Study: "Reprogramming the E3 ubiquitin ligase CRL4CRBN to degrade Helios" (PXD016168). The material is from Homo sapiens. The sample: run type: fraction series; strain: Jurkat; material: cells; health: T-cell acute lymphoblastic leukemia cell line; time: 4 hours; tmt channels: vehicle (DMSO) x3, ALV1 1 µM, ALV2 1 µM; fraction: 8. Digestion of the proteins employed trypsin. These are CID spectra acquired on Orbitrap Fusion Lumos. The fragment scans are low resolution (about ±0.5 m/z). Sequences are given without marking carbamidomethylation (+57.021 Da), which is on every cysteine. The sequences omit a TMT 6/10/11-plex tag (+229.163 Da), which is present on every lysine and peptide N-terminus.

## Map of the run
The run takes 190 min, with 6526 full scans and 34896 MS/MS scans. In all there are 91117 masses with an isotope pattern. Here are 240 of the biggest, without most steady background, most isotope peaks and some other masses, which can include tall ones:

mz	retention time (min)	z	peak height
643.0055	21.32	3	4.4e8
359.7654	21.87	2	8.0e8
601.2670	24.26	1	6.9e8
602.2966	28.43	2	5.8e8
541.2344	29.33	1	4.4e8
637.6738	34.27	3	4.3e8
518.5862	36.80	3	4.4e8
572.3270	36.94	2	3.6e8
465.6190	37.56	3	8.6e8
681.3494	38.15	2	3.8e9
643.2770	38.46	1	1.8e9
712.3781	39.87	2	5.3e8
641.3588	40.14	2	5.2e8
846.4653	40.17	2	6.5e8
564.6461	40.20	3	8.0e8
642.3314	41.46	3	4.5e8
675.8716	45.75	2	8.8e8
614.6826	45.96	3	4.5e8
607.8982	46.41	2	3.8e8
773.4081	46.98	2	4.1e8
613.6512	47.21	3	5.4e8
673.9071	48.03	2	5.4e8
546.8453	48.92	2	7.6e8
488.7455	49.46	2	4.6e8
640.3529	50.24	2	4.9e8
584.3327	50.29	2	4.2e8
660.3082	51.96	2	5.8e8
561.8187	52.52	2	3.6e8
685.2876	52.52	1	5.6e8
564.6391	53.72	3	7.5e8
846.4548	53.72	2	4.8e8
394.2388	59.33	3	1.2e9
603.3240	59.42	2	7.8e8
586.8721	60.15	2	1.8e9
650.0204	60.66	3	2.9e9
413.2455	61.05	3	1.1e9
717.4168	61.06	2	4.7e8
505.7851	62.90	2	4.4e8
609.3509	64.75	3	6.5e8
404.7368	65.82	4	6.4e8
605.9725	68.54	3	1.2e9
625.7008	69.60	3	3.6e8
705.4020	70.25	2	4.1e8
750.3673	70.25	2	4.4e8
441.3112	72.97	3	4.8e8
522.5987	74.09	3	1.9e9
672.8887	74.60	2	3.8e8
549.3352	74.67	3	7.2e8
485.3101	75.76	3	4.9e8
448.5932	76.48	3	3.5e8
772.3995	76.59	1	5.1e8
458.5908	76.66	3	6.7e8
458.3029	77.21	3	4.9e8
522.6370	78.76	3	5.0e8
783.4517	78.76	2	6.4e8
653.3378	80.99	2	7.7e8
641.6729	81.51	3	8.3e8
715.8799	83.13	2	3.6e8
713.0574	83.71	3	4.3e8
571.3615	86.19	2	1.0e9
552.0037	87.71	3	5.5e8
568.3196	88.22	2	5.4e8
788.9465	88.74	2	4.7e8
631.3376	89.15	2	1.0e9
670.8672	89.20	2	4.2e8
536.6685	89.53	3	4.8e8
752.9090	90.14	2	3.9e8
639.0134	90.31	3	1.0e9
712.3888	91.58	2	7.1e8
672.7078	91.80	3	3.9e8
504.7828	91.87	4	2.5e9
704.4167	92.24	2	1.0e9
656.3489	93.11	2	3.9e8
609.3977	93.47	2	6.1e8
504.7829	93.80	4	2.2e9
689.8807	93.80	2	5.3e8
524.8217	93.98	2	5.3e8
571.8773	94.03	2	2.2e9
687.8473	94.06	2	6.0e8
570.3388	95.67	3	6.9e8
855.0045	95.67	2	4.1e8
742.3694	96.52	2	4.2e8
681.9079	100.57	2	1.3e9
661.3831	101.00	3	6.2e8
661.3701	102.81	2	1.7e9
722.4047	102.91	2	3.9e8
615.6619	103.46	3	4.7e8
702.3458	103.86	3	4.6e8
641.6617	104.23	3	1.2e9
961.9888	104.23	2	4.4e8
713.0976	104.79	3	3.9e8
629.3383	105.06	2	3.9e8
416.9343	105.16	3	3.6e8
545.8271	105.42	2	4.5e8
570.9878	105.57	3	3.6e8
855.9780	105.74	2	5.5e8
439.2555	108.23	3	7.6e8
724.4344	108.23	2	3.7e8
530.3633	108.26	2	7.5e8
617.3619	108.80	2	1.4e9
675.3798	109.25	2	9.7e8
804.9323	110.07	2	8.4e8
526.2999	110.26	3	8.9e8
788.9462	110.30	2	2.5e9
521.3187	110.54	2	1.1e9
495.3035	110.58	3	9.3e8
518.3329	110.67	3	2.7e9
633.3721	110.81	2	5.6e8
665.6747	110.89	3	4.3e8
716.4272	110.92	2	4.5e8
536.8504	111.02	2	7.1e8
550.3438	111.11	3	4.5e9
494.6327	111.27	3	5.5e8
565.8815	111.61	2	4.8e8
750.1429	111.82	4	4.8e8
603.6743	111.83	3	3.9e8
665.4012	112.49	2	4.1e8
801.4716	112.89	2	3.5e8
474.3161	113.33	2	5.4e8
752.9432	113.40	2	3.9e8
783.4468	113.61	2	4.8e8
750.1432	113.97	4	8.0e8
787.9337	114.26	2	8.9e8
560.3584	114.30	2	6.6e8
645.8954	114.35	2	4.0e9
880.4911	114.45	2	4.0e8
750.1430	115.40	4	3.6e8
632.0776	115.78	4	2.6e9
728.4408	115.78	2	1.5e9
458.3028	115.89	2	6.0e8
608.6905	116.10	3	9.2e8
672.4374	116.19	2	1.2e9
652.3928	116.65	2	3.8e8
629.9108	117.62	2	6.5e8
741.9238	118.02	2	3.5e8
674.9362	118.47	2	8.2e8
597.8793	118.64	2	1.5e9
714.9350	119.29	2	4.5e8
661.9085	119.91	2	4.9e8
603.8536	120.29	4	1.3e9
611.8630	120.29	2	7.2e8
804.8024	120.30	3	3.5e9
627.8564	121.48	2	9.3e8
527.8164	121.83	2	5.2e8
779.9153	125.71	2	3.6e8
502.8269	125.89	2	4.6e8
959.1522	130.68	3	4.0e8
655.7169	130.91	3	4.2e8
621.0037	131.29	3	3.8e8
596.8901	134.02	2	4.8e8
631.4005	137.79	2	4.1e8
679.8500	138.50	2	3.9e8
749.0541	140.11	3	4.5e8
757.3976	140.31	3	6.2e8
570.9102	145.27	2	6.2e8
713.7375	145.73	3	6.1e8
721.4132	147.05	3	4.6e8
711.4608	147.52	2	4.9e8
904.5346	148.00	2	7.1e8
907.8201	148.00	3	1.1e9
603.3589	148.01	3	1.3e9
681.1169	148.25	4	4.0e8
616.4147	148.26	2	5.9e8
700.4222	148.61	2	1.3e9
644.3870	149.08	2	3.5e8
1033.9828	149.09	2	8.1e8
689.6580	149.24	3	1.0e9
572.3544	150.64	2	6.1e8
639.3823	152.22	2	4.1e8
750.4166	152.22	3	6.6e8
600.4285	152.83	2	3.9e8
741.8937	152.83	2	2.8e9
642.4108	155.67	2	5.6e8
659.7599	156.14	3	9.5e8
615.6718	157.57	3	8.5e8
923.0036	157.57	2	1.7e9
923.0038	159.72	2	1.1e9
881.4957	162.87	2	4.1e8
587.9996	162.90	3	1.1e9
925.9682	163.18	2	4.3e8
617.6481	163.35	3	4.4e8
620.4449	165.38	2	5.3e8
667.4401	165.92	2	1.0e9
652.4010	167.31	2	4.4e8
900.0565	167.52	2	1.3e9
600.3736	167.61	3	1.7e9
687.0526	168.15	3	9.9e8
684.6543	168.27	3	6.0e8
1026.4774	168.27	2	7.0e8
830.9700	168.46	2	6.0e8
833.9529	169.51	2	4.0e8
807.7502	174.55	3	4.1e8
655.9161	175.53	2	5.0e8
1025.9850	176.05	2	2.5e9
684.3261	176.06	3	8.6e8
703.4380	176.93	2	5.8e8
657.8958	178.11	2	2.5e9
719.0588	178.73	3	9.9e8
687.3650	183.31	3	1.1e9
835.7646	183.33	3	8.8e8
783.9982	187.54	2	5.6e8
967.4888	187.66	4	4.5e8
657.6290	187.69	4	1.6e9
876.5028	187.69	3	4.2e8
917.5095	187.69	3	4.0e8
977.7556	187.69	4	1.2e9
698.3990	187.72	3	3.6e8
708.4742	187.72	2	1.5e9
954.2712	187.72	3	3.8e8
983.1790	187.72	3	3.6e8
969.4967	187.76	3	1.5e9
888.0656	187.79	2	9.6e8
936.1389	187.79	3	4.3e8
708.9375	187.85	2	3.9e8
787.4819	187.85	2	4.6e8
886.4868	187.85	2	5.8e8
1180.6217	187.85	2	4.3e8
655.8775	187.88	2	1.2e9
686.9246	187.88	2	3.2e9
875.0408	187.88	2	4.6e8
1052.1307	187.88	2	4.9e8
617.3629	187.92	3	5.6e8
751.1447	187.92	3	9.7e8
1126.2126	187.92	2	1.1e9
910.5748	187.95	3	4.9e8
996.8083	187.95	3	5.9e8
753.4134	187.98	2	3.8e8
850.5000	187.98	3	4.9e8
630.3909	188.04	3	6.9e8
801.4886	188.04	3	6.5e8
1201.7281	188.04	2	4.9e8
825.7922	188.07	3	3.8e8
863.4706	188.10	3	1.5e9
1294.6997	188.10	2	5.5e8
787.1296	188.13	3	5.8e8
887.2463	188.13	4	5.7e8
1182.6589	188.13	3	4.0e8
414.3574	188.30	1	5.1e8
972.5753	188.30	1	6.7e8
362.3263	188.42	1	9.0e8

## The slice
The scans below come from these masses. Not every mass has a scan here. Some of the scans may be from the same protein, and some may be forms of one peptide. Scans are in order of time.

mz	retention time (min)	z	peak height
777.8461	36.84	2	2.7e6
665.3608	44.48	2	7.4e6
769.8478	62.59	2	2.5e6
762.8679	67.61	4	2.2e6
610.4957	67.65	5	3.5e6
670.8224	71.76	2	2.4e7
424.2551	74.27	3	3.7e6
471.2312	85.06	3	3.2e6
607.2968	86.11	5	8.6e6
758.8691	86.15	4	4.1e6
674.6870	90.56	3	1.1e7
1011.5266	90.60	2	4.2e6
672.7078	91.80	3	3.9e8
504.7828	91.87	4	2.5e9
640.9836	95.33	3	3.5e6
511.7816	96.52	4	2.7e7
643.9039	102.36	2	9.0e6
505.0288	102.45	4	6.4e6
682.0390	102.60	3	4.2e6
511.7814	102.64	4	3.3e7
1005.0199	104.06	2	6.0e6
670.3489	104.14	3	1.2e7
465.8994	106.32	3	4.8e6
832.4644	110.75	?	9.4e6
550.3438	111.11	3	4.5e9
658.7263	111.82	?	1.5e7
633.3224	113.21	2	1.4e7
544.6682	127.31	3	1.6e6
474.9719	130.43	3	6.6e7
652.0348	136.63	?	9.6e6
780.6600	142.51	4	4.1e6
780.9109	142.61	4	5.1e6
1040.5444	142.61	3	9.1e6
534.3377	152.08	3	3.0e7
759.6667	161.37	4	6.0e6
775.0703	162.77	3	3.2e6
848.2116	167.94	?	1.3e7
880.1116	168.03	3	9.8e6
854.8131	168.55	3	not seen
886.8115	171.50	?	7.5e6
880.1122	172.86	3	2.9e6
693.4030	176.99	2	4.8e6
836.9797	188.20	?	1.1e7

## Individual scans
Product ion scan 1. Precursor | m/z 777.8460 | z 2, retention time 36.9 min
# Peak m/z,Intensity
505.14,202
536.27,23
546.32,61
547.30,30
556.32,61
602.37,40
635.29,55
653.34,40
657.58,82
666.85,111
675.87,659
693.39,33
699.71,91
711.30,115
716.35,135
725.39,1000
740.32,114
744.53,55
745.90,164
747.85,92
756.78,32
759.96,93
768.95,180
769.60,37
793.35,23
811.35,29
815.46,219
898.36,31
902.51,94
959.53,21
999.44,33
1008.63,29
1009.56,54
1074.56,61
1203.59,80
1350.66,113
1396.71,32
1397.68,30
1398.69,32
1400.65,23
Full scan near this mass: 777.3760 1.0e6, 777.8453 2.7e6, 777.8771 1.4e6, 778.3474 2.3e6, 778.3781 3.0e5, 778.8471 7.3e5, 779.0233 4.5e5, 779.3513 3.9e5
Ion assignments: 653.34 = y6 | 740.32 = y7 +S | 811.35 = y8 +A | 898.36 = y9 +S | 999.44 = y10 +T | 556.32 = b2 +YY | 657.58 = b3 +T | 744.53 = b4 +S | 815.46 = b5 +A | 902.51 = b6 +S | 959.53 = b7 +G | 1074.56 = b8 +D | 1203.59 = b9 +E | 1350.66 = b10 +M[Oxidation] | 635.29 = y6-H2O | 793.35 = y8-H2O | 716.35 = a4 | 768.95 = parent-H2O++
Possible sequences: {"YYTSASGDEM[Oxidation]VS": "near certain, 99%"}

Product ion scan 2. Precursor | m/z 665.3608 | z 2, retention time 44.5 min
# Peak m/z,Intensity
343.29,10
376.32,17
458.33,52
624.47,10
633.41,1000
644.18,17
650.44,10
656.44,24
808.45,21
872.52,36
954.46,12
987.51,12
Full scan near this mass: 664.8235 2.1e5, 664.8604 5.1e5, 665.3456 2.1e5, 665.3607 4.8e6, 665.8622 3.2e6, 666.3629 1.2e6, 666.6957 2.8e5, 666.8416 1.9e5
Ion assignments: 376.32 = y1 +K | 872.52 = y5 | 987.51 = y6 +D | 343.29 = b1 +L | 458.33 = b2 +D | 954.46 = b6 | 808.45 = b5-NH3 | 656.44 = parent-H2O++
Possible sequences: {"LDM[Oxidation]YGEK": "very likely, 90%"}

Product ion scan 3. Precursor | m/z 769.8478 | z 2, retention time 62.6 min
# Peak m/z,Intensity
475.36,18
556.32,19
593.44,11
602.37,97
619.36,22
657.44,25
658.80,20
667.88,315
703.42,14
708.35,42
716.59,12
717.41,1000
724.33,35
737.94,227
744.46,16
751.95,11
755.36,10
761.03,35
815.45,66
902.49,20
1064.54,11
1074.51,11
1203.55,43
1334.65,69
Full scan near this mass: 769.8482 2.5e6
Relative to scan 1, the neutral mass is about 16.00 Da lighter. The peaks in common include scan 1's b2, b3, b5, b6, b8 and b9. Shifted by that mass: that scan's b10 to 1334.65, y7 to 724.33.
Ion assignments: 724.33 = y7 | 556.32 = b2 +YY | 657.44 = b3 +T | 815.45 = b5 +SA | 902.49 = b6 +S | 1074.51 = b8 +GD | 1203.55 = b9 +E | 1334.65 = b10 +M | 619.36 = y6-H2O | 761.03 = parent-H2O++
Possible sequences: {"YYTSASGDEMVS": "very likely, 90%"}

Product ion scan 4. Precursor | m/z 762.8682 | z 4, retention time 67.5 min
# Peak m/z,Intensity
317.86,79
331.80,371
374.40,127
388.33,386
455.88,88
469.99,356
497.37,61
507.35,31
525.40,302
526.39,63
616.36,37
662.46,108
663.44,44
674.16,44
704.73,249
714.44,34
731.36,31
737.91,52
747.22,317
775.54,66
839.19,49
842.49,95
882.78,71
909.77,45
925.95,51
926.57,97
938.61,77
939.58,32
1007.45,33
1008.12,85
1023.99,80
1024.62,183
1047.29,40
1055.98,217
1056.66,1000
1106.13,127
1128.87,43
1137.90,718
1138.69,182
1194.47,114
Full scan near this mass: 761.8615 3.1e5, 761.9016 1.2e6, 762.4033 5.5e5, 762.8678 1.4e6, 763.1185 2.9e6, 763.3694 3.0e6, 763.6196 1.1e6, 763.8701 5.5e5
Ion assignments: 616.36 = y9++ | 731.36 = y11++ +DD | 839.19 = y13++ +SQ | 882.78 = y14++ +S | 925.95 = y15++ +S | 1007.45 = y16++ +Y | 1055.98 = y17++ +P | 704.73 = y17+++ | 1137.90 = y18++ +Y | 1194.47 = y19++ +I | 842.49 = y20+++ +H | 388.33 = b2 +AS | 525.40 = b3 +H | 662.46 = b4 +H | 331.80 = b4++ | 775.54 = b5 +I | 938.61 = b6 +Y | 469.99 = b6++ | 507.35 = b3-H2O | 497.37 = a3 | 526.39 = b3 isotope | 663.44 = b4 isotope | 939.58 = b6 isotope
Possible sequences: {"ASHHIYPYSSSQDDEEWLRPVM[Oxidation]R": "near certain, 98%"}

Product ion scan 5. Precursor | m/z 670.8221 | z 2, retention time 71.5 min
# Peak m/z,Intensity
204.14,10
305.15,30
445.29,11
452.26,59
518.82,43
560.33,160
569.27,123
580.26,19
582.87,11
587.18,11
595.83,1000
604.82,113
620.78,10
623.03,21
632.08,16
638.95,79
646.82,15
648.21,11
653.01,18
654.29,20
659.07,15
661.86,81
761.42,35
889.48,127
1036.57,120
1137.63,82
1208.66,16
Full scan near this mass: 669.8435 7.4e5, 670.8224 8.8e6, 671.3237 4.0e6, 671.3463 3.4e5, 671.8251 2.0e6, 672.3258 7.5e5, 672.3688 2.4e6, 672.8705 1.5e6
Ion assignments: 204.14 = y2 +AN | 305.15 = y3 +T | 452.26 = y4 +F | 761.42 = b4 | 889.48 = b5 +Q | 1036.57 = b6 +F | 1137.63 = b7 +T | 1208.66 = b8 +A | 661.86 = parent-H2O++
Possible sequences: {"EECLQFTAN": "near certain, 99%"}

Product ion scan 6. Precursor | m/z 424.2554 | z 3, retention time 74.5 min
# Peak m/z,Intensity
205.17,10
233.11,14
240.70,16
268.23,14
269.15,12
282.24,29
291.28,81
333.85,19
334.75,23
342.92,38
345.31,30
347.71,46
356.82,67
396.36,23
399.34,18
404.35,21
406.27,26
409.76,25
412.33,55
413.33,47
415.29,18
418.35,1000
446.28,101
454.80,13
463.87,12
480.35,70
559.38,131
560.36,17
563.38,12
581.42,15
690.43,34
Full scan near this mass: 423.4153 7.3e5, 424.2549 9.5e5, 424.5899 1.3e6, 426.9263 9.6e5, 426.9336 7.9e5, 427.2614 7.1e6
Ion assignments: 345.31 = y3 +GLR | 446.28 = y4 +T | 559.38 = y5 +L | 690.43 = y6 +M | 396.36 = y7++ +T | 480.35 = b2 +LH | 291.28 = b3++ +T | 356.82 = b4++ +M | 347.71 = b4-H2O++ | 404.35 = b5-H2O++ | 418.35 = parent-H2O+++ | 560.36 = y5 isotope
Possible sequences: {"LHTMLTGLR": "near certain, 99%"}

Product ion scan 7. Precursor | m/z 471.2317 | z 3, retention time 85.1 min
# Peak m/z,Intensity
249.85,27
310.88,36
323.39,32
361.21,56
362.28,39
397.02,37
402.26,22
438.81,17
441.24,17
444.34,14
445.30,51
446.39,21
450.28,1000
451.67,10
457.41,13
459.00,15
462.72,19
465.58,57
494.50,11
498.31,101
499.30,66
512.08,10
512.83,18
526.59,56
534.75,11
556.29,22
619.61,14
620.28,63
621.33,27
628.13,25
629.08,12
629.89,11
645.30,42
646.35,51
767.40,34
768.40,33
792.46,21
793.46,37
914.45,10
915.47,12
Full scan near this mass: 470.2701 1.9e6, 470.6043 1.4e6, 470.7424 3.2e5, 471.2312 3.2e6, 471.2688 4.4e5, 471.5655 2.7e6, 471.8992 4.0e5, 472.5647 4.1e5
Ion assignments: 361.21 = y2 +WR | 498.31 = y3 +H | 249.85 = y3++ | 645.30 = y4 +F | 323.39 = y4++ | 792.46 = y5 +F | 397.02 = y5++ | 402.26 = b2 +DG | 620.28 = b4 +AM[Oxidation] | 310.88 = b4++ | 767.40 = b5 +F | 914.45 = b6 +F | 445.30 = a3 | 621.33 = b4 isotope
Possible sequences: {"DGAM[Oxidation]FFHWR": "near certain, 99%"}

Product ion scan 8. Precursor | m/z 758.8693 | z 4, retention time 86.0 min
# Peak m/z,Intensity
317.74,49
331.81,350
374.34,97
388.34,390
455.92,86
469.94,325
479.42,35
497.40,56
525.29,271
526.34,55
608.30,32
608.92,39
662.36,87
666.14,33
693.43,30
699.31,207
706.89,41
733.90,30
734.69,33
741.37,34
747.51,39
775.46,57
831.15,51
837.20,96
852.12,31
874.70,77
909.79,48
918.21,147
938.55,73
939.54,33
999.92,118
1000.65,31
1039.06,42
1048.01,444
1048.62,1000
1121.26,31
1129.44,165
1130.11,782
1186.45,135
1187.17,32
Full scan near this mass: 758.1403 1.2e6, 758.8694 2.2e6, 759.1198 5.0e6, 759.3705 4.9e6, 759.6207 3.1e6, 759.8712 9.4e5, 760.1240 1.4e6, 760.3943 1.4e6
Against scan 4, the neutral mass is about 16.00 Da lighter. Shared peaks include that scan's b3, b4, b4++, b5, b6 and b6++. Moved by the same mass, divided by the ion's charge: scan 4's y9++ to 608.30, y14++ to 874.70, y15++ to 918.21, y16++ to 999.92, y17++ to 1048.01.
Ion assignments: 479.42 = y7++ | 608.30 = y9++ +EE | 874.70 = y14++ | 918.21 = y15++ +S | 999.92 = y16++ +Y | 1048.01 = y17++ +P | 699.31 = y17+++ | 1129.44 = y18++ +Y | 1186.45 = y19++ +I | 837.20 = y20+++ +H | 525.29 = b3 +ASH | 662.36 = b4 +H | 331.81 = b4++ | 775.46 = b5 +I | 938.55 = b6 +Y | 469.94 = b6++ | 852.12 = b13++ | 497.40 = a3 | 388.34 = b2 or b5++ | 526.34 = b3 isotope
Possible sequences: {"ASHHIYPYSSSQDDEEWLRPVMR": "near certain, 99%"}

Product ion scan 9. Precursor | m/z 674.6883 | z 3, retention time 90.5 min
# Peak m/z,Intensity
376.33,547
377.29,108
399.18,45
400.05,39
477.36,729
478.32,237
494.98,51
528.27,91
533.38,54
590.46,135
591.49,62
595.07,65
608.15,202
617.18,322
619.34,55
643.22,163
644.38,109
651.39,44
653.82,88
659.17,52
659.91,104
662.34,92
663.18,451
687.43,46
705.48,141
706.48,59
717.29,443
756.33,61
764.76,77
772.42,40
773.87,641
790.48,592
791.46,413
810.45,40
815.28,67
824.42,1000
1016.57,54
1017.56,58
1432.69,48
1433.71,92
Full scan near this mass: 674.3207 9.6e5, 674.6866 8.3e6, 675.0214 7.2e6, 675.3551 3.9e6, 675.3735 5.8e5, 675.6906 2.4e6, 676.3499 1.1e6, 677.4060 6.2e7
Ion assignments: 376.33 = y1 +K | 477.36 = y2 +T | 590.46 = y3 +L | 705.48 = y4 +D | 617.18 = y9++ | 533.38 = b3 +FGV | 662.34 = b4 +E | 790.48 = b5 +Q | 1016.57 = b7 +PE | 595.07 = b9++ +GD | 1432.69 = b11 +ED | 717.29 = b11++ | 687.43 = y4-H2O | 494.98 = y7-H2O++ | 772.42 = b5-H2O | 528.27 = b8-H2O++ | 608.15 = y9-H2O++ or y9-NH3++ | 478.32 = y2 isotope | 591.49 = y3 isotope | 706.48 = y4 isotope
Possible sequences: {"FGVEQPEGDEDLTK": "near certain, 99%"}

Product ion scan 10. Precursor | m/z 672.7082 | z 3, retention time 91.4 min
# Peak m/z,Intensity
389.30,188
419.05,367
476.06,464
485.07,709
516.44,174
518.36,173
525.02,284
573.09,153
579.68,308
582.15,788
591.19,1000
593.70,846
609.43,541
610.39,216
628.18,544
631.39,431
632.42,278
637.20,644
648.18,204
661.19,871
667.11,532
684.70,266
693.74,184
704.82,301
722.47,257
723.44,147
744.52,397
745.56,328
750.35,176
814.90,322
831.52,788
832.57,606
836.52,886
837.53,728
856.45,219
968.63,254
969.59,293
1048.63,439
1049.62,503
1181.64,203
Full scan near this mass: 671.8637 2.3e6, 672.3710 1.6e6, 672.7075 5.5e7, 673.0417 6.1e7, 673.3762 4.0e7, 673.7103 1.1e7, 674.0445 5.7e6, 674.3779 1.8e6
Ion assignments: 389.30 = y3 +TLR | 518.36 = y4 +E | 631.39 = y5 +I | 744.52 = y6 +I | 831.52 = y7 +S | 968.63 = y8 +H | 485.07 = y8++ | 591.19 = y10++ +PD | 648.18 = y11++ +N | 704.82 = y12++ +I | 609.43 = b3 +HLE | 722.47 = b4 +I | 836.52 = b5 +N | 1048.63 = b7 +PD | 525.02 = b7++ | 593.70 = b8++ +H | 637.20 = b9++ +S | 693.74 = b10++ +I | 750.35 = b11++ +I | 814.90 = b12++ +E | 684.70 = b10-H2O++ | 856.45 = b13-NH3++ or b13-H2O++ | 667.11 = parent-H2O+++ | 610.39 = b3 isotope | 723.44 = b4 isotope
Possible sequences: {"HLEINPDHSIIETLR": "near certain, 99%"}

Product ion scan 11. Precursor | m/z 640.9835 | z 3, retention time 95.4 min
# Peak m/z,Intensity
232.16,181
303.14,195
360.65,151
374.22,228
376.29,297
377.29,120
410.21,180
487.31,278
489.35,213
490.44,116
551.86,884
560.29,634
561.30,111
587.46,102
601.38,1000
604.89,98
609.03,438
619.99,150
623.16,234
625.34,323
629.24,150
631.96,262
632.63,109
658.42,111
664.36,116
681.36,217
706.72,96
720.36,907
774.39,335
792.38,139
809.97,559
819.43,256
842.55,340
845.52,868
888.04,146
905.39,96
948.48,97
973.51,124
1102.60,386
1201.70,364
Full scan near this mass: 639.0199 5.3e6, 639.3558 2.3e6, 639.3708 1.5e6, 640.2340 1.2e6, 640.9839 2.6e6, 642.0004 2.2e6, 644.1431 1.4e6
Ion assignments: 232.16 = y2 +GR | 303.14 = y3 +A | 374.22 = y4 +A | 560.29 = y6 +GE | 720.36 = y7 +C | 360.65 = y7++ | 819.43 = y8 +V | 410.21 = y8++ | 948.48 = y9 +E | 604.89 = y11++ +EM | 842.55 = b5 | 973.51 = b6 +M | 487.31 = b6++ | 1102.60 = b7 +E | 551.86 = b7++ | 1201.70 = b8 +V | 601.38 = b8++ | 681.36 = b9++ +C | 774.39 = b11++ +GE | 809.97 = b12++ +A | 845.52 = b13++ +A | 561.30 = y6 isotope
Possible sequences: {"LIQEEMEVCGEAAGR": "near certain, 99%"}

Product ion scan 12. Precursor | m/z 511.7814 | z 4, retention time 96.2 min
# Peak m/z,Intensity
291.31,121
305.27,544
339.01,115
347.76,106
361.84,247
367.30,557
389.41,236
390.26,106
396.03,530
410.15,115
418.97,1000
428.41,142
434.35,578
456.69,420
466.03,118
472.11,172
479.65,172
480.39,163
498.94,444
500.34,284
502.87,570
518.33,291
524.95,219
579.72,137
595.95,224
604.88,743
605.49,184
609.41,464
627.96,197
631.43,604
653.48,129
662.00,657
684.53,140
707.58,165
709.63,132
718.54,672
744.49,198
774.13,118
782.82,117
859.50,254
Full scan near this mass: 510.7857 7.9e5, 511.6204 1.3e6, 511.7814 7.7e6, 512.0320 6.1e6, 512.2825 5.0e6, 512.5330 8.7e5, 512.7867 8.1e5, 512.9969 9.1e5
Relative to scan 10, the neutral mass is about 27.99 Da heavier. Recurring here: scan 10's b3, b7++, y3, y4, y5 and y6. Shifted by that mass, divided by the ion's charge: that scan's b10++ to 707.58, y7 to 859.50, y8++ to 498.94, y10++ to 604.88, y11++ to 662.00.
Ion assignments: 389.41 = y3 +TLR | 518.33 = y4 +E | 631.43 = y5 +I | 744.49 = y6 +I | 859.50 = y7 +S[Formyl] | 498.94 = y8++ +H | 604.88 = y10++ +PD | 662.00 = y11++ +N | 718.54 = y12++ +I | 479.65 = y12+++ | 782.82 = y13++ +E | 367.30 = b1 +H | 480.39 = b2 +L | 609.41 = b3 +E | 305.27 = b3++ | 361.84 = b4++ +I | 418.97 = b5++ +N | 524.95 = b7++ +PD | 396.03 = b8+++ +H | 434.35 = b9+++ +S[Formyl] | 707.58 = b10++ +I | 500.34 = y4-H2O | 774.13 = y13-H2O++
Possible sequences: {"HLEINPDHS[Formyl]IIETLR": "very likely, 90%"}

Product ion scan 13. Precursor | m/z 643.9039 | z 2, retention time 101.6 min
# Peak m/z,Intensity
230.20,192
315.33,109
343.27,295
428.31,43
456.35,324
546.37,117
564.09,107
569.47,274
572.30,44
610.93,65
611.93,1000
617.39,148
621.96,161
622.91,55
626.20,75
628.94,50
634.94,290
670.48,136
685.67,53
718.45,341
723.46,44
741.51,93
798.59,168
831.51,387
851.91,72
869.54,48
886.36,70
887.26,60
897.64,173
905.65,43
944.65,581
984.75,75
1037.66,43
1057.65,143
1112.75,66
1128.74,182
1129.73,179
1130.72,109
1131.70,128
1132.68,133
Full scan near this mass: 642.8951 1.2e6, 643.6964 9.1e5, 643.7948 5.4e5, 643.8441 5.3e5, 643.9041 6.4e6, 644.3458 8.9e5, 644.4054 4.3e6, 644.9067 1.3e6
Ion assignments: 546.37 = y6 | 617.39 = y7 +A | 718.45 = y8 +T | 831.51 = y9 +L | 944.65 = y10 +L | 343.27 = b1 +L | 456.35 = b2 +L | 569.47 = b3 +L | 670.48 = b4 +T | 741.51 = b5 +A | 798.59 = b6 +G | 897.64 = b7 +V | 984.75 = b8 +S | 1112.75 = b10 +AG | 723.46 = b5-H2O | 1037.66 = b9-H2O | 315.33 = a1 | 428.31 = a2 | 634.94 = parent-H2O++
Possible sequences: {"LLLTAGVSAGR": "near certain, 99%"}

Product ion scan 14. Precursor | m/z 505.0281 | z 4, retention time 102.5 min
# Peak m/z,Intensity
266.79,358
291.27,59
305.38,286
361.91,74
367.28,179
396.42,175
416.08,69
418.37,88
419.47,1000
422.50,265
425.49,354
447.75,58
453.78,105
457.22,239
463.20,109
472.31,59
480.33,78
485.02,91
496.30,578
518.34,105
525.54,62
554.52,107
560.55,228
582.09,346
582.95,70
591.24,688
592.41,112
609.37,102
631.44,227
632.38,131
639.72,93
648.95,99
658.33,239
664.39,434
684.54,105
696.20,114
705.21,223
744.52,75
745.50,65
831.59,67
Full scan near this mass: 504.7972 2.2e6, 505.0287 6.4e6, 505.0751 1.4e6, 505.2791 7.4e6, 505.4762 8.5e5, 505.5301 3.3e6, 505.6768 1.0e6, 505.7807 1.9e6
Against scan 10, the neutral mass is about 0.98 Da heavier. Shared peaks include that scan's b3, y4, y5, y6, y7, y8++, y10++ and y12++.
Ion assignments: 518.34 = y4 | 631.44 = y5 +I | 744.52 = y6 +I | 831.59 = y7 +S | 485.02 = y8++ +H | 591.24 = y10++ +PD | 705.21 = y12++ +IN[Deamidated] | 367.28 = b1 +H | 480.33 = b2 +L | 609.37 = b3 +E | 305.38 = b3++ | 419.47 = b5++ +IN[Deamidated] | 525.54 = b7++ +PD | 396.42 = b8+++ +H | 425.49 = b9+++ +S
Possible sequences: {"HLEIN[Deamidated]PDHSIIETLR": "very likely, 95%"}

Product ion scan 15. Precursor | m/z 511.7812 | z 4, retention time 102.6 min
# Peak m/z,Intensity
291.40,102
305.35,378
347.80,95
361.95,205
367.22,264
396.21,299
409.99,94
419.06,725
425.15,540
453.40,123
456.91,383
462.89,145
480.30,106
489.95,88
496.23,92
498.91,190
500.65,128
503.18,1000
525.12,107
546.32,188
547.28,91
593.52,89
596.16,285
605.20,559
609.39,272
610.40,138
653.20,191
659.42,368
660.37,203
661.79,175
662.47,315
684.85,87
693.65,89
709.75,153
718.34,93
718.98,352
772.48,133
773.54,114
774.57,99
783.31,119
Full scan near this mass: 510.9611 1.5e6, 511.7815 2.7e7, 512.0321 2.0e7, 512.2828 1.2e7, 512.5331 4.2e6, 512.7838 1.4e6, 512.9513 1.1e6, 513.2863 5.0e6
The same precursor as scan 12, but 6 min later. A modification may sit on another residue here, which would move the fragments between the two sites. Recurring here: scan 12's b3++, b4++, b5++, b7++, y8++, y10++, y11++ and y12++.
Ion assignments: 546.32 = y4 | 659.42 = y5 +I | 772.48 = y6 +I | 498.91 = y8++ +HS | 605.20 = y10++ +PD | 661.79 = y11++ +N | 718.34 = y12++ +I | 367.22 = b1 +H | 480.30 = b2 +L | 609.39 = b3 +E | 305.35 = b3++ | 361.95 = b4++ +I | 419.06 = b5++ +N | 525.12 = b7++ +PD | 593.52 = b8++ +H | 425.15 = b9+++ +S | 693.65 = b10++ +I | 547.28 = y4 isotope | 610.40 = b3 isotope | 660.37 = y5 isotope
Possible sequences: {"HLEINPDHSIIET[Formyl]LR": "very likely, 85%", "anything else": "long shot, 15%"}

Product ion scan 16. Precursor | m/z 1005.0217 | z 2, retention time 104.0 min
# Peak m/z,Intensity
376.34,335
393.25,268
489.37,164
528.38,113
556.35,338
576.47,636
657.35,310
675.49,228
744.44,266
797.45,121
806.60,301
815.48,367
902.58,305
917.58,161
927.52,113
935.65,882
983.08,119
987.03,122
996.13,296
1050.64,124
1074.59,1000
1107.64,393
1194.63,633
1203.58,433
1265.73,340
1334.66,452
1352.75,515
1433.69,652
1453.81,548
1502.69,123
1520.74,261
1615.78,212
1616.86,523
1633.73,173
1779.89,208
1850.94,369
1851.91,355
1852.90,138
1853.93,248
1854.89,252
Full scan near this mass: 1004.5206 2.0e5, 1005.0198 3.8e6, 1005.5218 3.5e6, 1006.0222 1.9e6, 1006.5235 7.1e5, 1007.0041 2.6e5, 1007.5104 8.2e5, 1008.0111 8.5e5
Relative to scan 3, this peptide measures about 470.35 Da heavier. The peaks in common include scan 3's b2, b3, b5, b6, b8, b9 and b10. Moved by the same mass: that scan's y7 to 1194.63 (y9 here).
Ion assignments: 376.34 = y1 +K | 489.37 = y2 +L | 576.47 = y3 +S | 675.49 = y4 +V | 806.60 = y5 +M | 935.65 = y6 +E | 1050.64 = y7 +D | 1107.64 = y8 +G | 1194.63 = y9 +S | 1265.73 = y10 +A | 1352.75 = y11 +S | 1453.81 = y12 +T | 1616.86 = y13 +Y | 393.25 = b1 +Y | 556.35 = b2 +Y | 657.35 = b3 +T | 744.44 = b4 +S | 815.48 = b5 +A | 902.58 = b6 +S | 1074.59 = b8 +GD | 1203.58 = b9 +E | 1334.66 = b10 +M | 1433.69 = b11 +V | 1520.74 = b12 +S | 1633.73 = b13 +L | 917.58 = y6-H2O | 797.45 = b5-H2O | 1502.69 = b12-H2O | 1615.78 = b13-H2O | 528.38 = a2 | 996.13 = parent-H2O++
Possible sequences: {"YYTSASGDEMVSLK": "near certain, 99%"}

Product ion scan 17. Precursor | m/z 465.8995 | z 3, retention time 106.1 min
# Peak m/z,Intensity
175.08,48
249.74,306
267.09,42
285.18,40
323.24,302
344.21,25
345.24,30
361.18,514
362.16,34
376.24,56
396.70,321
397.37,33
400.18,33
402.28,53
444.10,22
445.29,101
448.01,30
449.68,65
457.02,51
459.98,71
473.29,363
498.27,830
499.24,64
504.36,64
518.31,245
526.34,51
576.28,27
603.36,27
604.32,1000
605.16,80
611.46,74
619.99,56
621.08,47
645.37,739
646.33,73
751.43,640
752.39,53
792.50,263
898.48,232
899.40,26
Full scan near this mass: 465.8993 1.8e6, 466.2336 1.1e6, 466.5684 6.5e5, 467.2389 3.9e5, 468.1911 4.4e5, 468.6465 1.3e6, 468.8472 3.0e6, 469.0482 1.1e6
Against scan 7, this peptide measures about 16.00 Da lighter. The peaks in common include scan 7's b2, y2, y3, y3++, y4, y4++, y5 and y5++. Moved by the same mass: that scan's b4 to 604.32, b5 to 751.43, b6 to 898.48.
Ion assignments: 175.08 = y1 +R | 361.18 = y2 +W | 498.27 = y3 +H | 249.74 = y3++ | 645.37 = y4 +F | 323.24 = y4++ | 792.50 = y5 +F | 396.70 = y5++ | 526.34 = y8++ +GAM | 345.24 = b1 +D | 402.28 = b2 +G | 473.29 = b3 +A | 604.32 = b4 +M | 751.43 = b5 +F | 376.24 = b5++ | 898.48 = b6 +F | 449.68 = b6++ | 518.31 = b7++ +H | 611.46 = b8++ +W | 344.21 = y2-NH3 | 445.29 = a3 | 362.16 = y2 isotope | 499.24 = y3 isotope | 605.16 = b4 isotope | 646.33 = y4 isotope | 752.39 = b5 isotope | 899.40 = b6 isotope
Possible sequences: {"DGAMFFHWR": "near certain, 99%"}

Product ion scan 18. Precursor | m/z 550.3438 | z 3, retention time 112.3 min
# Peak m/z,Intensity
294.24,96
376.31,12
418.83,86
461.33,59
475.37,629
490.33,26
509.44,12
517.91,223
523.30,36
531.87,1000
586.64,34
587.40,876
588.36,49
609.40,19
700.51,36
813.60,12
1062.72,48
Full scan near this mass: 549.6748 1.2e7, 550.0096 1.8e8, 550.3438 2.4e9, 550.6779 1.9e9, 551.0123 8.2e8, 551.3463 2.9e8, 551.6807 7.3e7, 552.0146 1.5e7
Ion assignments: 376.31 = y1 +K | 490.33 = y2 +N | 587.40 = y3 +P | 294.24 = y3++ | 700.51 = y4 +I | 813.60 = y5 +L | 609.40 = b3 +ELH | 418.83 = b5++ +IN | 475.37 = b6++ +L | 1062.72 = b7 +I | 531.87 = b7++ | 588.36 = y3 isotope
Possible sequences: {"ELHINLIPNK": "near certain, 99%"}

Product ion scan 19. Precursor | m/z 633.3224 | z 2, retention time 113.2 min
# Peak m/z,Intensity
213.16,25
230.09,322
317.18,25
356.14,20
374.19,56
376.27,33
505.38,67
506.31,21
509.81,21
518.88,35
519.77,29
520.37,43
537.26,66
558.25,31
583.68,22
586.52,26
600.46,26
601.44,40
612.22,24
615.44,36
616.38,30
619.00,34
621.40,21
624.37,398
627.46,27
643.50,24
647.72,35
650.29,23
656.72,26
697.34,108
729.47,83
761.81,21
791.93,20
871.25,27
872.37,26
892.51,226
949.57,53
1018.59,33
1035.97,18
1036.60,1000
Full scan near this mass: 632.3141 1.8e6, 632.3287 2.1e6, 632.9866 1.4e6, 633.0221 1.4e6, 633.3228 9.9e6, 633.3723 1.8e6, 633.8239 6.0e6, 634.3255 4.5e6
Ion assignments: 230.09 = y2 +PN | 317.18 = y3 +S | 374.19 = y4 +G | 537.26 = y5 +Y | 650.29 = y6 +L | 616.38 = b3 +AWE | 729.47 = b4 +L | 892.51 = b5 +Y | 949.57 = b6 +G | 1036.60 = b7 +S | 213.16 = y2-NH3 | 356.14 = y4-H2O | 1018.59 = b7-H2O | 624.37 = parent-H2O++
Possible sequences: {"AWELYGSPN": "near certain, 99%"}

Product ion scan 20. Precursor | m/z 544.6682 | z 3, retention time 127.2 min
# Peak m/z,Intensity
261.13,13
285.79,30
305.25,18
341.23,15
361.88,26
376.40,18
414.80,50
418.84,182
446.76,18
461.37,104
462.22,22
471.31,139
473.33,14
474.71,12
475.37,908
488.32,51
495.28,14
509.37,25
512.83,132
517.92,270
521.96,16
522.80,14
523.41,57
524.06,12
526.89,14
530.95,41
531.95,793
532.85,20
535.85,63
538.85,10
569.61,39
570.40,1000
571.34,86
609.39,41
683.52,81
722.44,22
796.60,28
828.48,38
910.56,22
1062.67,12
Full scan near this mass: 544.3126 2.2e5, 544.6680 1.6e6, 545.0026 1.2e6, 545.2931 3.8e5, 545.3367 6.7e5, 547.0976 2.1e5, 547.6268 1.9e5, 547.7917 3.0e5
Compared with scan 18, this peptide measures about 17.03 Da lighter. Recurring here: scan 18's b3, b5++, b6++, b7 and b7++. Shifted by that mass, divided by the ion's charge: that scan's y2 to 473.33, y3 to 570.40, y3++ to 285.79, y4 to 683.52, y5 to 796.60.
Ion assignments: 473.33 = y2 +N[Ammonia-loss]K | 570.40 = y3 +P | 285.79 = y3++ | 683.52 = y4 +I | 796.60 = y5 +L | 910.56 = y6 +N | 609.39 = b3 +ELH | 722.44 = b4 +I | 361.88 = b4++ | 418.84 = b5++ +N | 475.37 = b6++ +L | 1062.67 = b7 +I | 531.95 = b7++ | 571.34 = y3 isotope
Possible sequences: {"ELHINLIPN[Ammonia-loss]K": "likely, 75%", "anything else": "long shot, 25%"}

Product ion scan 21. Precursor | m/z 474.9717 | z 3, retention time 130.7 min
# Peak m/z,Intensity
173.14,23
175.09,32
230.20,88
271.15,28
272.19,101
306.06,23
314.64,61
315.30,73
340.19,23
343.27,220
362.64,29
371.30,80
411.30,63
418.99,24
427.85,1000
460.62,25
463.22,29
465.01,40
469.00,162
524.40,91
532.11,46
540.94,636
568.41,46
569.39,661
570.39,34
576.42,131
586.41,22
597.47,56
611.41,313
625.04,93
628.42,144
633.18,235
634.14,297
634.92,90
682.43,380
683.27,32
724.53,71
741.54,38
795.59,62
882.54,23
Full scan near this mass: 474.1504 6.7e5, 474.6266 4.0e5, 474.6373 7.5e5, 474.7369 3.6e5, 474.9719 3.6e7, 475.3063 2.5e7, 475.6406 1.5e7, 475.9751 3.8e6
Ion assignments: 175.09 = y1 +R | 272.19 = y2 +P | 271.15 = y4++ +LR | 628.42 = y5 +S | 314.64 = y5++ | 741.54 = y6 +L | 371.30 = y6++ | 427.85 = y7++ +L | 540.94 = y9++ +PE | 343.27 = b1 +I | 569.39 = b3 +PE | 682.43 = b4 +L | 795.59 = b5 +L | 882.54 = b6 +S | 576.42 = b8++ +LR | 625.04 = b9++ +P | 411.30 = y3-NH3 | 524.40 = y4-NH3 | 611.41 = y5-NH3 | 315.30 = a1 | 469.00 = parent-H2O+++ | 570.39 = b3 isotope | 683.27 = b4 isotope
Possible sequences: {"IPELLSLRPR": "very likely, 90%", "LLLERPSPIR": "long shot, 5%"}
Another sequence also explains some of the peaks.

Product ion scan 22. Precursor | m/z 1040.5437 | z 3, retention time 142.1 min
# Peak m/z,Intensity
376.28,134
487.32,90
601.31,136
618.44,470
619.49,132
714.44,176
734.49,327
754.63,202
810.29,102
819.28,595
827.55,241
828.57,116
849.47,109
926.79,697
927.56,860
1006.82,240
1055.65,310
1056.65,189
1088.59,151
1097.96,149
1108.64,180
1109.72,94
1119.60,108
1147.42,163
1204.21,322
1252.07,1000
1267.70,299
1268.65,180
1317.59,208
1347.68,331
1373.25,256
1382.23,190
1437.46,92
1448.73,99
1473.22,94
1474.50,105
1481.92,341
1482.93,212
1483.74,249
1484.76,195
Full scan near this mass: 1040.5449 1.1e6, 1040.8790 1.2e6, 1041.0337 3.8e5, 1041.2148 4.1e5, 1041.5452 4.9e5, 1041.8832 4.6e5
Ion assignments: 376.28 = y1 +K | 618.44 = y3 +LE | 1108.64 = y7 | 754.63 = y10++ +QRD | 819.28 = y11++ +E | 1097.96 = y16++ | 1147.42 = y17++ +V | 1317.59 = y20++ +NIL | 487.32 = b2 +QE | 601.31 = b3 +N | 714.44 = b4 +I | 827.55 = b5 +L | 1055.65 = b7 +VE | 1267.70 = b9 +PD | 1483.74 = b11 +TD | 1006.82 = b15++ | 1252.07 = b19++ | 926.79 = y13++ or b6 | 619.49 = y3 isotope | 1056.65 = b7 isotope | 1109.72 = y7 isotope | 1268.65 = b9 isotope | 1484.76 = b11 isotope
Possible sequences: {"QENILVEPDTDEQRDYVIDLEK": "near certain, 99%"}

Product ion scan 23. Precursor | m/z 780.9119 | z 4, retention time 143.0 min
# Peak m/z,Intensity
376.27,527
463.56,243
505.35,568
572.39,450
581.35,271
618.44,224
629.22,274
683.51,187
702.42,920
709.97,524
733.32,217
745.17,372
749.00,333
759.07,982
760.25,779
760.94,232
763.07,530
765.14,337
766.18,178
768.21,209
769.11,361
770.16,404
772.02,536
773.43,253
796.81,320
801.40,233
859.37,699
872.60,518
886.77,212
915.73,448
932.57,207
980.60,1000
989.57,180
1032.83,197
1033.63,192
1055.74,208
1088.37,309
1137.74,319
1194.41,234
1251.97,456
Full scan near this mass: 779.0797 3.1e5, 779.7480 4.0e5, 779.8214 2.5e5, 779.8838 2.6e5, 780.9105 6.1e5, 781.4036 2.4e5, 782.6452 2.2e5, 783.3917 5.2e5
Ion assignments: 376.27 = y1 +K | 505.35 = y2 +E | 618.44 = y3 +L | 733.32 = y4 +D | 1032.83 = y15++ | 765.14 = y17+++ +VE | 1055.74 = b7 | 1088.37 = b16++ | 1137.74 = b17++ +V | 1194.41 = b18++ +I | 1251.97 = b19++ +D
Possible sequences: {"QENILVEPDTDEQRDYVIDLEK as its M+1 isotope": "very likely, 90%"}

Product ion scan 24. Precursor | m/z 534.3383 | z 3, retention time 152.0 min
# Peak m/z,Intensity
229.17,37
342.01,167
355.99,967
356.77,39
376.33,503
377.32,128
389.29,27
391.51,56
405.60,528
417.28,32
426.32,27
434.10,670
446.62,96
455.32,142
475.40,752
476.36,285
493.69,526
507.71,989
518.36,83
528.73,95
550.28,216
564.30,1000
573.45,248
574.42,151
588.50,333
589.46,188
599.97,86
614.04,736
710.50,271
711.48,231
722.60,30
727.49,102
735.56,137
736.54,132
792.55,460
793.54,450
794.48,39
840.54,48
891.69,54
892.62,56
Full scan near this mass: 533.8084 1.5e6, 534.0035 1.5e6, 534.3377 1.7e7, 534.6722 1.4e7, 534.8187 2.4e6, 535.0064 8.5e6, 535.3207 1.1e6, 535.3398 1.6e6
Ion assignments: 376.33 = y1 +K | 475.40 = y2 +V | 588.50 = y3 +L | 735.56 = y4 +F | 792.55 = y5 +G | 891.69 = y6 +V | 446.62 = y6++ | 426.32 = b2 +PV | 573.45 = b3 +F | 710.50 = b4 +H | 355.99 = b4++ | 405.60 = b5++ +V | 434.10 = b6++ +G | 507.71 = b7++ +F | 564.30 = b8++ +L | 528.73 = parent-H2O+++ | 377.32 = y1 isotope | 476.36 = y2 isotope
Possible sequences: {"PVFHVGFLVK": "near certain, 99%"}

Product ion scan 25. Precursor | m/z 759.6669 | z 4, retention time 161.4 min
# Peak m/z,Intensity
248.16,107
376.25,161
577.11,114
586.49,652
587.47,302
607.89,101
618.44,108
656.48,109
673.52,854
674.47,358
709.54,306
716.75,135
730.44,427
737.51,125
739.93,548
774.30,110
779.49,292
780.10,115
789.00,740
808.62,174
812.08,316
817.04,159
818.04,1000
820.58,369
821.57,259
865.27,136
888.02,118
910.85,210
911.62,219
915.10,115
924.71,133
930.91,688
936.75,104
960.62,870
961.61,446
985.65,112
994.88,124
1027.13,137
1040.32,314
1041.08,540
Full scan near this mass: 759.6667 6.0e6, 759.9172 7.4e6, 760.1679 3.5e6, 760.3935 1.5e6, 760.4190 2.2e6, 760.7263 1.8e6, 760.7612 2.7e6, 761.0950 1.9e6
Ion assignments: no assignments
Possible sequences: unidentified

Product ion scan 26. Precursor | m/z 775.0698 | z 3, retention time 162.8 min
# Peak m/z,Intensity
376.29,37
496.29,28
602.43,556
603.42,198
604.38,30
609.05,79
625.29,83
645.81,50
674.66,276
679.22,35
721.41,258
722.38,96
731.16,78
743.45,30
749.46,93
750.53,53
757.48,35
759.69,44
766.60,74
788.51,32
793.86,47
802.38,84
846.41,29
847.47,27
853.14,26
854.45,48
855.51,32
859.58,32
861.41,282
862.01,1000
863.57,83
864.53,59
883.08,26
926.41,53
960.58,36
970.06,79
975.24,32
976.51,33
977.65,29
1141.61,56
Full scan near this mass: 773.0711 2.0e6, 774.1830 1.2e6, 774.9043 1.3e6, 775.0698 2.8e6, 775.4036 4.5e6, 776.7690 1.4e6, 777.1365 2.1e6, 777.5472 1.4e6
Ion assignments: 376.29 = y1 +K | 602.43 = y3 +PE | 749.46 = y4 +F | 863.57 = y5 +N | 976.51 = y6 +L | 802.38 = y12++ | 721.41 = b4 | 960.58 = b7 +PAA | 609.05 = b9++ +QQ | 674.66 = b10++ +M | 625.29 = b10-H3PO4++ | 603.42 = y3 isotope | 722.38 = b4 isotope | 750.53 = y4 isotope | 864.53 = y5 isotope
Possible sequences: {"S[Phospho]PQVPAAQQMLNFPEK": "likely, 80%", "anything else": "long shot, 20%"}

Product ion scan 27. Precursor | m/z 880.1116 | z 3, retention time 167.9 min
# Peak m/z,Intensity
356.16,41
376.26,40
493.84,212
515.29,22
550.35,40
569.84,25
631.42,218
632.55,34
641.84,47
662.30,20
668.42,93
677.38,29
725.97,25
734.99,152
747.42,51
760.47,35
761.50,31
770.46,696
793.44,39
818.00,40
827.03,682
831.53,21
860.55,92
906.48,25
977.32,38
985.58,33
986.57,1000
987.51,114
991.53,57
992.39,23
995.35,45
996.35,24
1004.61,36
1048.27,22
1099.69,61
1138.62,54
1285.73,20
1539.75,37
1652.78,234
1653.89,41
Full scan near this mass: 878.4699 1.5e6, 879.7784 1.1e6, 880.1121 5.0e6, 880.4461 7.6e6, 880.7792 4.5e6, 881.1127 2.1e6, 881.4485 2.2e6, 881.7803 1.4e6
Ion assignments: 376.26 = y1 +K | 631.42 = y4 +PSA | 760.47 = y5 +E | 986.57 = y7 +PE | 493.84 = y7++ | 1099.69 = y8 +L | 550.35 = y8++ | 1285.73 = y10 +DA | 747.42 = b5 | 860.55 = b6 +L | 991.53 = b7 +M | 1138.62 = b8 +M[Oxidation] | 569.84 = b8++ | 641.84 = b10++ +GS | 677.38 = b11++ +A | 734.99 = b12++ +D | 1539.75 = b13 +A | 770.46 = b13++ | 1652.78 = b14 +L | 827.03 = b14++ | 1004.61 = b17++ +PEE | 515.29 = b3-H2O | 668.42 = b11-H2O++ | 725.97 = b12-H2O++ | 818.00 = b14-H2O++ | 632.55 = y4 isotope | 987.51 = y7 isotope | 992.39 = b7 isotope | 1653.89 = b14 isotope
Possible sequences: {"N[Deamidated]GMTLLMM[Oxidation]GSADALPEEPSAK": "likely, 80%", "N[Deamidated]GMTLLM[Oxidation]MGSADALPEEPSAK": "long shot, 5%"}
The fragments leave the site open.

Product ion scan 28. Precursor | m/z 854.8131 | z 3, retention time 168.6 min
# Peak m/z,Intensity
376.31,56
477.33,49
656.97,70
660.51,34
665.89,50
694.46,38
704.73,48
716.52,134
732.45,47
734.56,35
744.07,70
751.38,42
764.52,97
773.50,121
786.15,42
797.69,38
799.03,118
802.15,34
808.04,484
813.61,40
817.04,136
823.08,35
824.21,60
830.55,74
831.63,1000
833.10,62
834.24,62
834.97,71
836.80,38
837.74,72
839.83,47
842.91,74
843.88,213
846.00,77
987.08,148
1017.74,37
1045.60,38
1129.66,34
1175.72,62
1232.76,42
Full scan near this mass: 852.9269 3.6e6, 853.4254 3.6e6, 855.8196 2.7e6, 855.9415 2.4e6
Ion assignments: 376.31 = y1 +K | 477.33 = y2 +T | 734.56 = y5 +GTV | 831.63 = y6 +P | 1017.74 = y8 +SV | 1232.76 = y10 +TN | 823.08 = y14++ | 732.45 = b4 | 665.89 = b9++ | 773.50 = b11++ +TN | 817.04 = b12++ +S | 660.51 = y4-NH3 | 813.61 = y6-H2O | 1175.72 = b8-H2O | 764.52 = b11-H2O++ | 808.04 = b12-H2O++ | 716.52 = b10++ or y5-H2O
Possible sequences: {"LLYLWTSSHTNSVPGTVTK": "near certain, 99%"}

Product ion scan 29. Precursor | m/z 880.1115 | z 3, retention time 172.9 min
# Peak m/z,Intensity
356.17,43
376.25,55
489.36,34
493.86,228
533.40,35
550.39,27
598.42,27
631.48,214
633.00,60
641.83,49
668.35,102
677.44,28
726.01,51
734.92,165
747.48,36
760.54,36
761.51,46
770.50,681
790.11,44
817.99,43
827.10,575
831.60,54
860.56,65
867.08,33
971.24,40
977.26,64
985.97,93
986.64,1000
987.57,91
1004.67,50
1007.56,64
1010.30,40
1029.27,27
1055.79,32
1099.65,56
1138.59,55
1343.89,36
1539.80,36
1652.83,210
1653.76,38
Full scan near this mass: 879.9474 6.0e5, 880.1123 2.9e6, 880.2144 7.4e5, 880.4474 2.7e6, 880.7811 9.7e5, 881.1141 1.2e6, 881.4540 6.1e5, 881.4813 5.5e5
Ion assignments: 376.25 = y1 +K | 631.48 = y4 +PSA | 760.54 = y5 +E | 986.64 = y7 +PE | 493.86 = y7++ | 1099.65 = y8 +L | 550.39 = y8++ | 533.40 = b3 +N[Deamidated]GM | 747.48 = b5 +TL | 860.56 = b6 +L | 1007.56 = b7 +M[Oxidation] | 1138.59 = b8 +M | 641.83 = b10++ +GS | 677.44 = b11++ +A | 734.92 = b12++ +D | 1539.80 = b13 +A | 770.50 = b13++ | 1652.83 = b14 +L | 827.10 = b14++ | 1004.67 = b17++ +PEE | 633.00 = b10-H2O++ | 668.35 = b11-H2O++ | 726.01 = b12-H2O++ | 761.51 = b13-H2O++ | 817.99 = b14-H2O++ | 987.57 = y7 isotope | 1653.76 = b14 isotope
Possible sequences: {"N[Deamidated]GMTLLM[Oxidation]MGSADALPEEPSAK": "very likely, 85%", "N[Deamidated]GMTLLMM[Oxidation]GSADALPEEPSAK": "long shot, 10%"}
The fragments leave the site open.

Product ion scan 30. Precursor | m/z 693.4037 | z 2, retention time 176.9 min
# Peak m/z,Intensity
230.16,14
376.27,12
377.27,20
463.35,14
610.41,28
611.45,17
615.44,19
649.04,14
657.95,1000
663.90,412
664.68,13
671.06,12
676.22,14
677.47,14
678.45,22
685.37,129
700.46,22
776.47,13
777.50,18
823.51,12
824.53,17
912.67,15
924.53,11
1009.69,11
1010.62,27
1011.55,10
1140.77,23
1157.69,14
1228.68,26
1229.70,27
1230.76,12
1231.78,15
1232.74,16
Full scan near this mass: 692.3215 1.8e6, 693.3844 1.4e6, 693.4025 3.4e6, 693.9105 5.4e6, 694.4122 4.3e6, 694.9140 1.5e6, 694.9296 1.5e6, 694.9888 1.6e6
Ion assignments: 376.27 = y1 +K | 463.35 = y2 +S | 610.41 = y3 +F | 776.47 = b4 | 1010.62 = b6 +FS | 685.37 = parent-NH3++ | 1011.55 = b6 isotope
Possible sequences: {"FWNVFSK": "very likely, 90%"}

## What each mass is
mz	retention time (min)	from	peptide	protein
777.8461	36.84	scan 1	YYTSASGDEM[Oxidation]VS	HSP90AA1
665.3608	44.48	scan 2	LDM[Oxidation]YGEK	AP3M1 (or a close relative)
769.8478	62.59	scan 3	YYTSASGDEMVS	HSP90AA1
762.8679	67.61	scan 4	ASHHIYPYSSSQDDEEWLRPVM[Oxidation]R	SMARCC1
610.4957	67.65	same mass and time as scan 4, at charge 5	ASHHIYPYSSSQDDEEWLRPVM[Oxidation]R	SMARCC1
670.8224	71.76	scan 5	EECLQFTAN	PSMB6
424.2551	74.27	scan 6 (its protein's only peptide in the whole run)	LHTMLTGLR	RBL2 (rests on one peptide)
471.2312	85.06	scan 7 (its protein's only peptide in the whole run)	DGAM[Oxidation]FFHWR	DMAP1 (rests on one peptide)
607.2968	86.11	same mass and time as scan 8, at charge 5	ASHHIYPYSSSQDDEEWLRPVMR	SMARCC1
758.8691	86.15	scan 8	ASHHIYPYSSSQDDEEWLRPVMR	SMARCC1
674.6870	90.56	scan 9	FGVEQPEGDEDLTK	POLR2A
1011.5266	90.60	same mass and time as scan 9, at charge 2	FGVEQPEGDEDLTK	POLR2A
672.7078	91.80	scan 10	HLEINPDHSIIETLR	HSP90AA1
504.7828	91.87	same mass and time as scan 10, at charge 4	HLEINPDHSIIETLR	HSP90AA1
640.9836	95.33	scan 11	LIQEEMEVCGEAAGR	PTAR1
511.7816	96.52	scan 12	HLEINPDHS[Formyl]IIETLR	HSP90AA1
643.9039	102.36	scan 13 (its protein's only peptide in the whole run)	LLLTAGVSAGR	CHI3L2 (rests on one peptide)
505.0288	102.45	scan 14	HLEIN[Deamidated]PDHSIIETLR	HSP90AA1
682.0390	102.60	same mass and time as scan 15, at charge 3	HLEINPDHSIIET[Formyl]LR	HSP90AA1
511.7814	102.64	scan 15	HLEINPDHSIIET[Formyl]LR	HSP90AA1
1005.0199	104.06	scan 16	YYTSASGDEMVSLK	HSP90AA1
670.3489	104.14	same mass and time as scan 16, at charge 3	YYTSASGDEMVSLK	HSP90AA1
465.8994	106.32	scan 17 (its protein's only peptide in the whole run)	DGAMFFHWR	DMAP1 (rests on one peptide)
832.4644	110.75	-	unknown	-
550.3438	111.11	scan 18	ELHINLIPNK	HSP90AA1 (or a close relative)
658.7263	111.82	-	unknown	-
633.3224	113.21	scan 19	AWELYGSPN	GSS
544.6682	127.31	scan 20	ELHINLIPN[Ammonia-loss]K (uncertain)	HSP90AA1 (or a close relative), if the peptide is right
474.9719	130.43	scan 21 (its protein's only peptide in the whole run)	IPELLSLRPR	RBM42 (rests on one peptide)
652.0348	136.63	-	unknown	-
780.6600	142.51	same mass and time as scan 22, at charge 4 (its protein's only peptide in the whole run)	QENILVEPDTDEQRDYVIDLEK	GINS4 (rests on one peptide)
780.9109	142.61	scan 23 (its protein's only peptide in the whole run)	QENILVEPDTDEQRDYVIDLEK as its M+1 isotope	GINS4 (rests on one peptide)
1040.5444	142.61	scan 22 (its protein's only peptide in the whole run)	QENILVEPDTDEQRDYVIDLEK	GINS4 (rests on one peptide)
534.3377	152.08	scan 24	PVFHVGFLVK	POLR2A
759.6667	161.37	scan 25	unknown	-
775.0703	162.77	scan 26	S[Phospho]PQVPAAQQMLNFPEK (uncertain)	SMARCC1, if the peptide is right
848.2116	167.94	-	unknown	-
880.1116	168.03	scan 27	N[Deamidated]GMTLLMM[Oxidation]GSADALPEEPSAK (site uncertain)	USP14
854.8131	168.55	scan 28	LLYLWTSSHTNSVPGTVTK	PIK3C2A
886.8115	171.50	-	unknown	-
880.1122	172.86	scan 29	N[Deamidated]GMTLLM[Oxidation]MGSADALPEEPSAK (site uncertain)	USP14
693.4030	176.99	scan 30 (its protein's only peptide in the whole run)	FWNVFSK	FZR1 (rests on one peptide)
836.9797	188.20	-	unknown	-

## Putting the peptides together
- Scans 1, 3, 10, 12, 14, 15, 16 and 18: 4 peptides of Heat shock protein HSP 90-alpha (HSP90AA1, P07900). These scans cover residues 75-84, 465-478 and 633-647 of its 732 residues. 1 of the peptides could also come from a close relative. Scan 20 may belong here too.
- Scans 9 and 24: 2 peptides of DNA-directed RNA polymerase II subunit RPB1 (POLR2A, P24928). These scans cover residues 93-102 and 164-177 of its 1970 residues.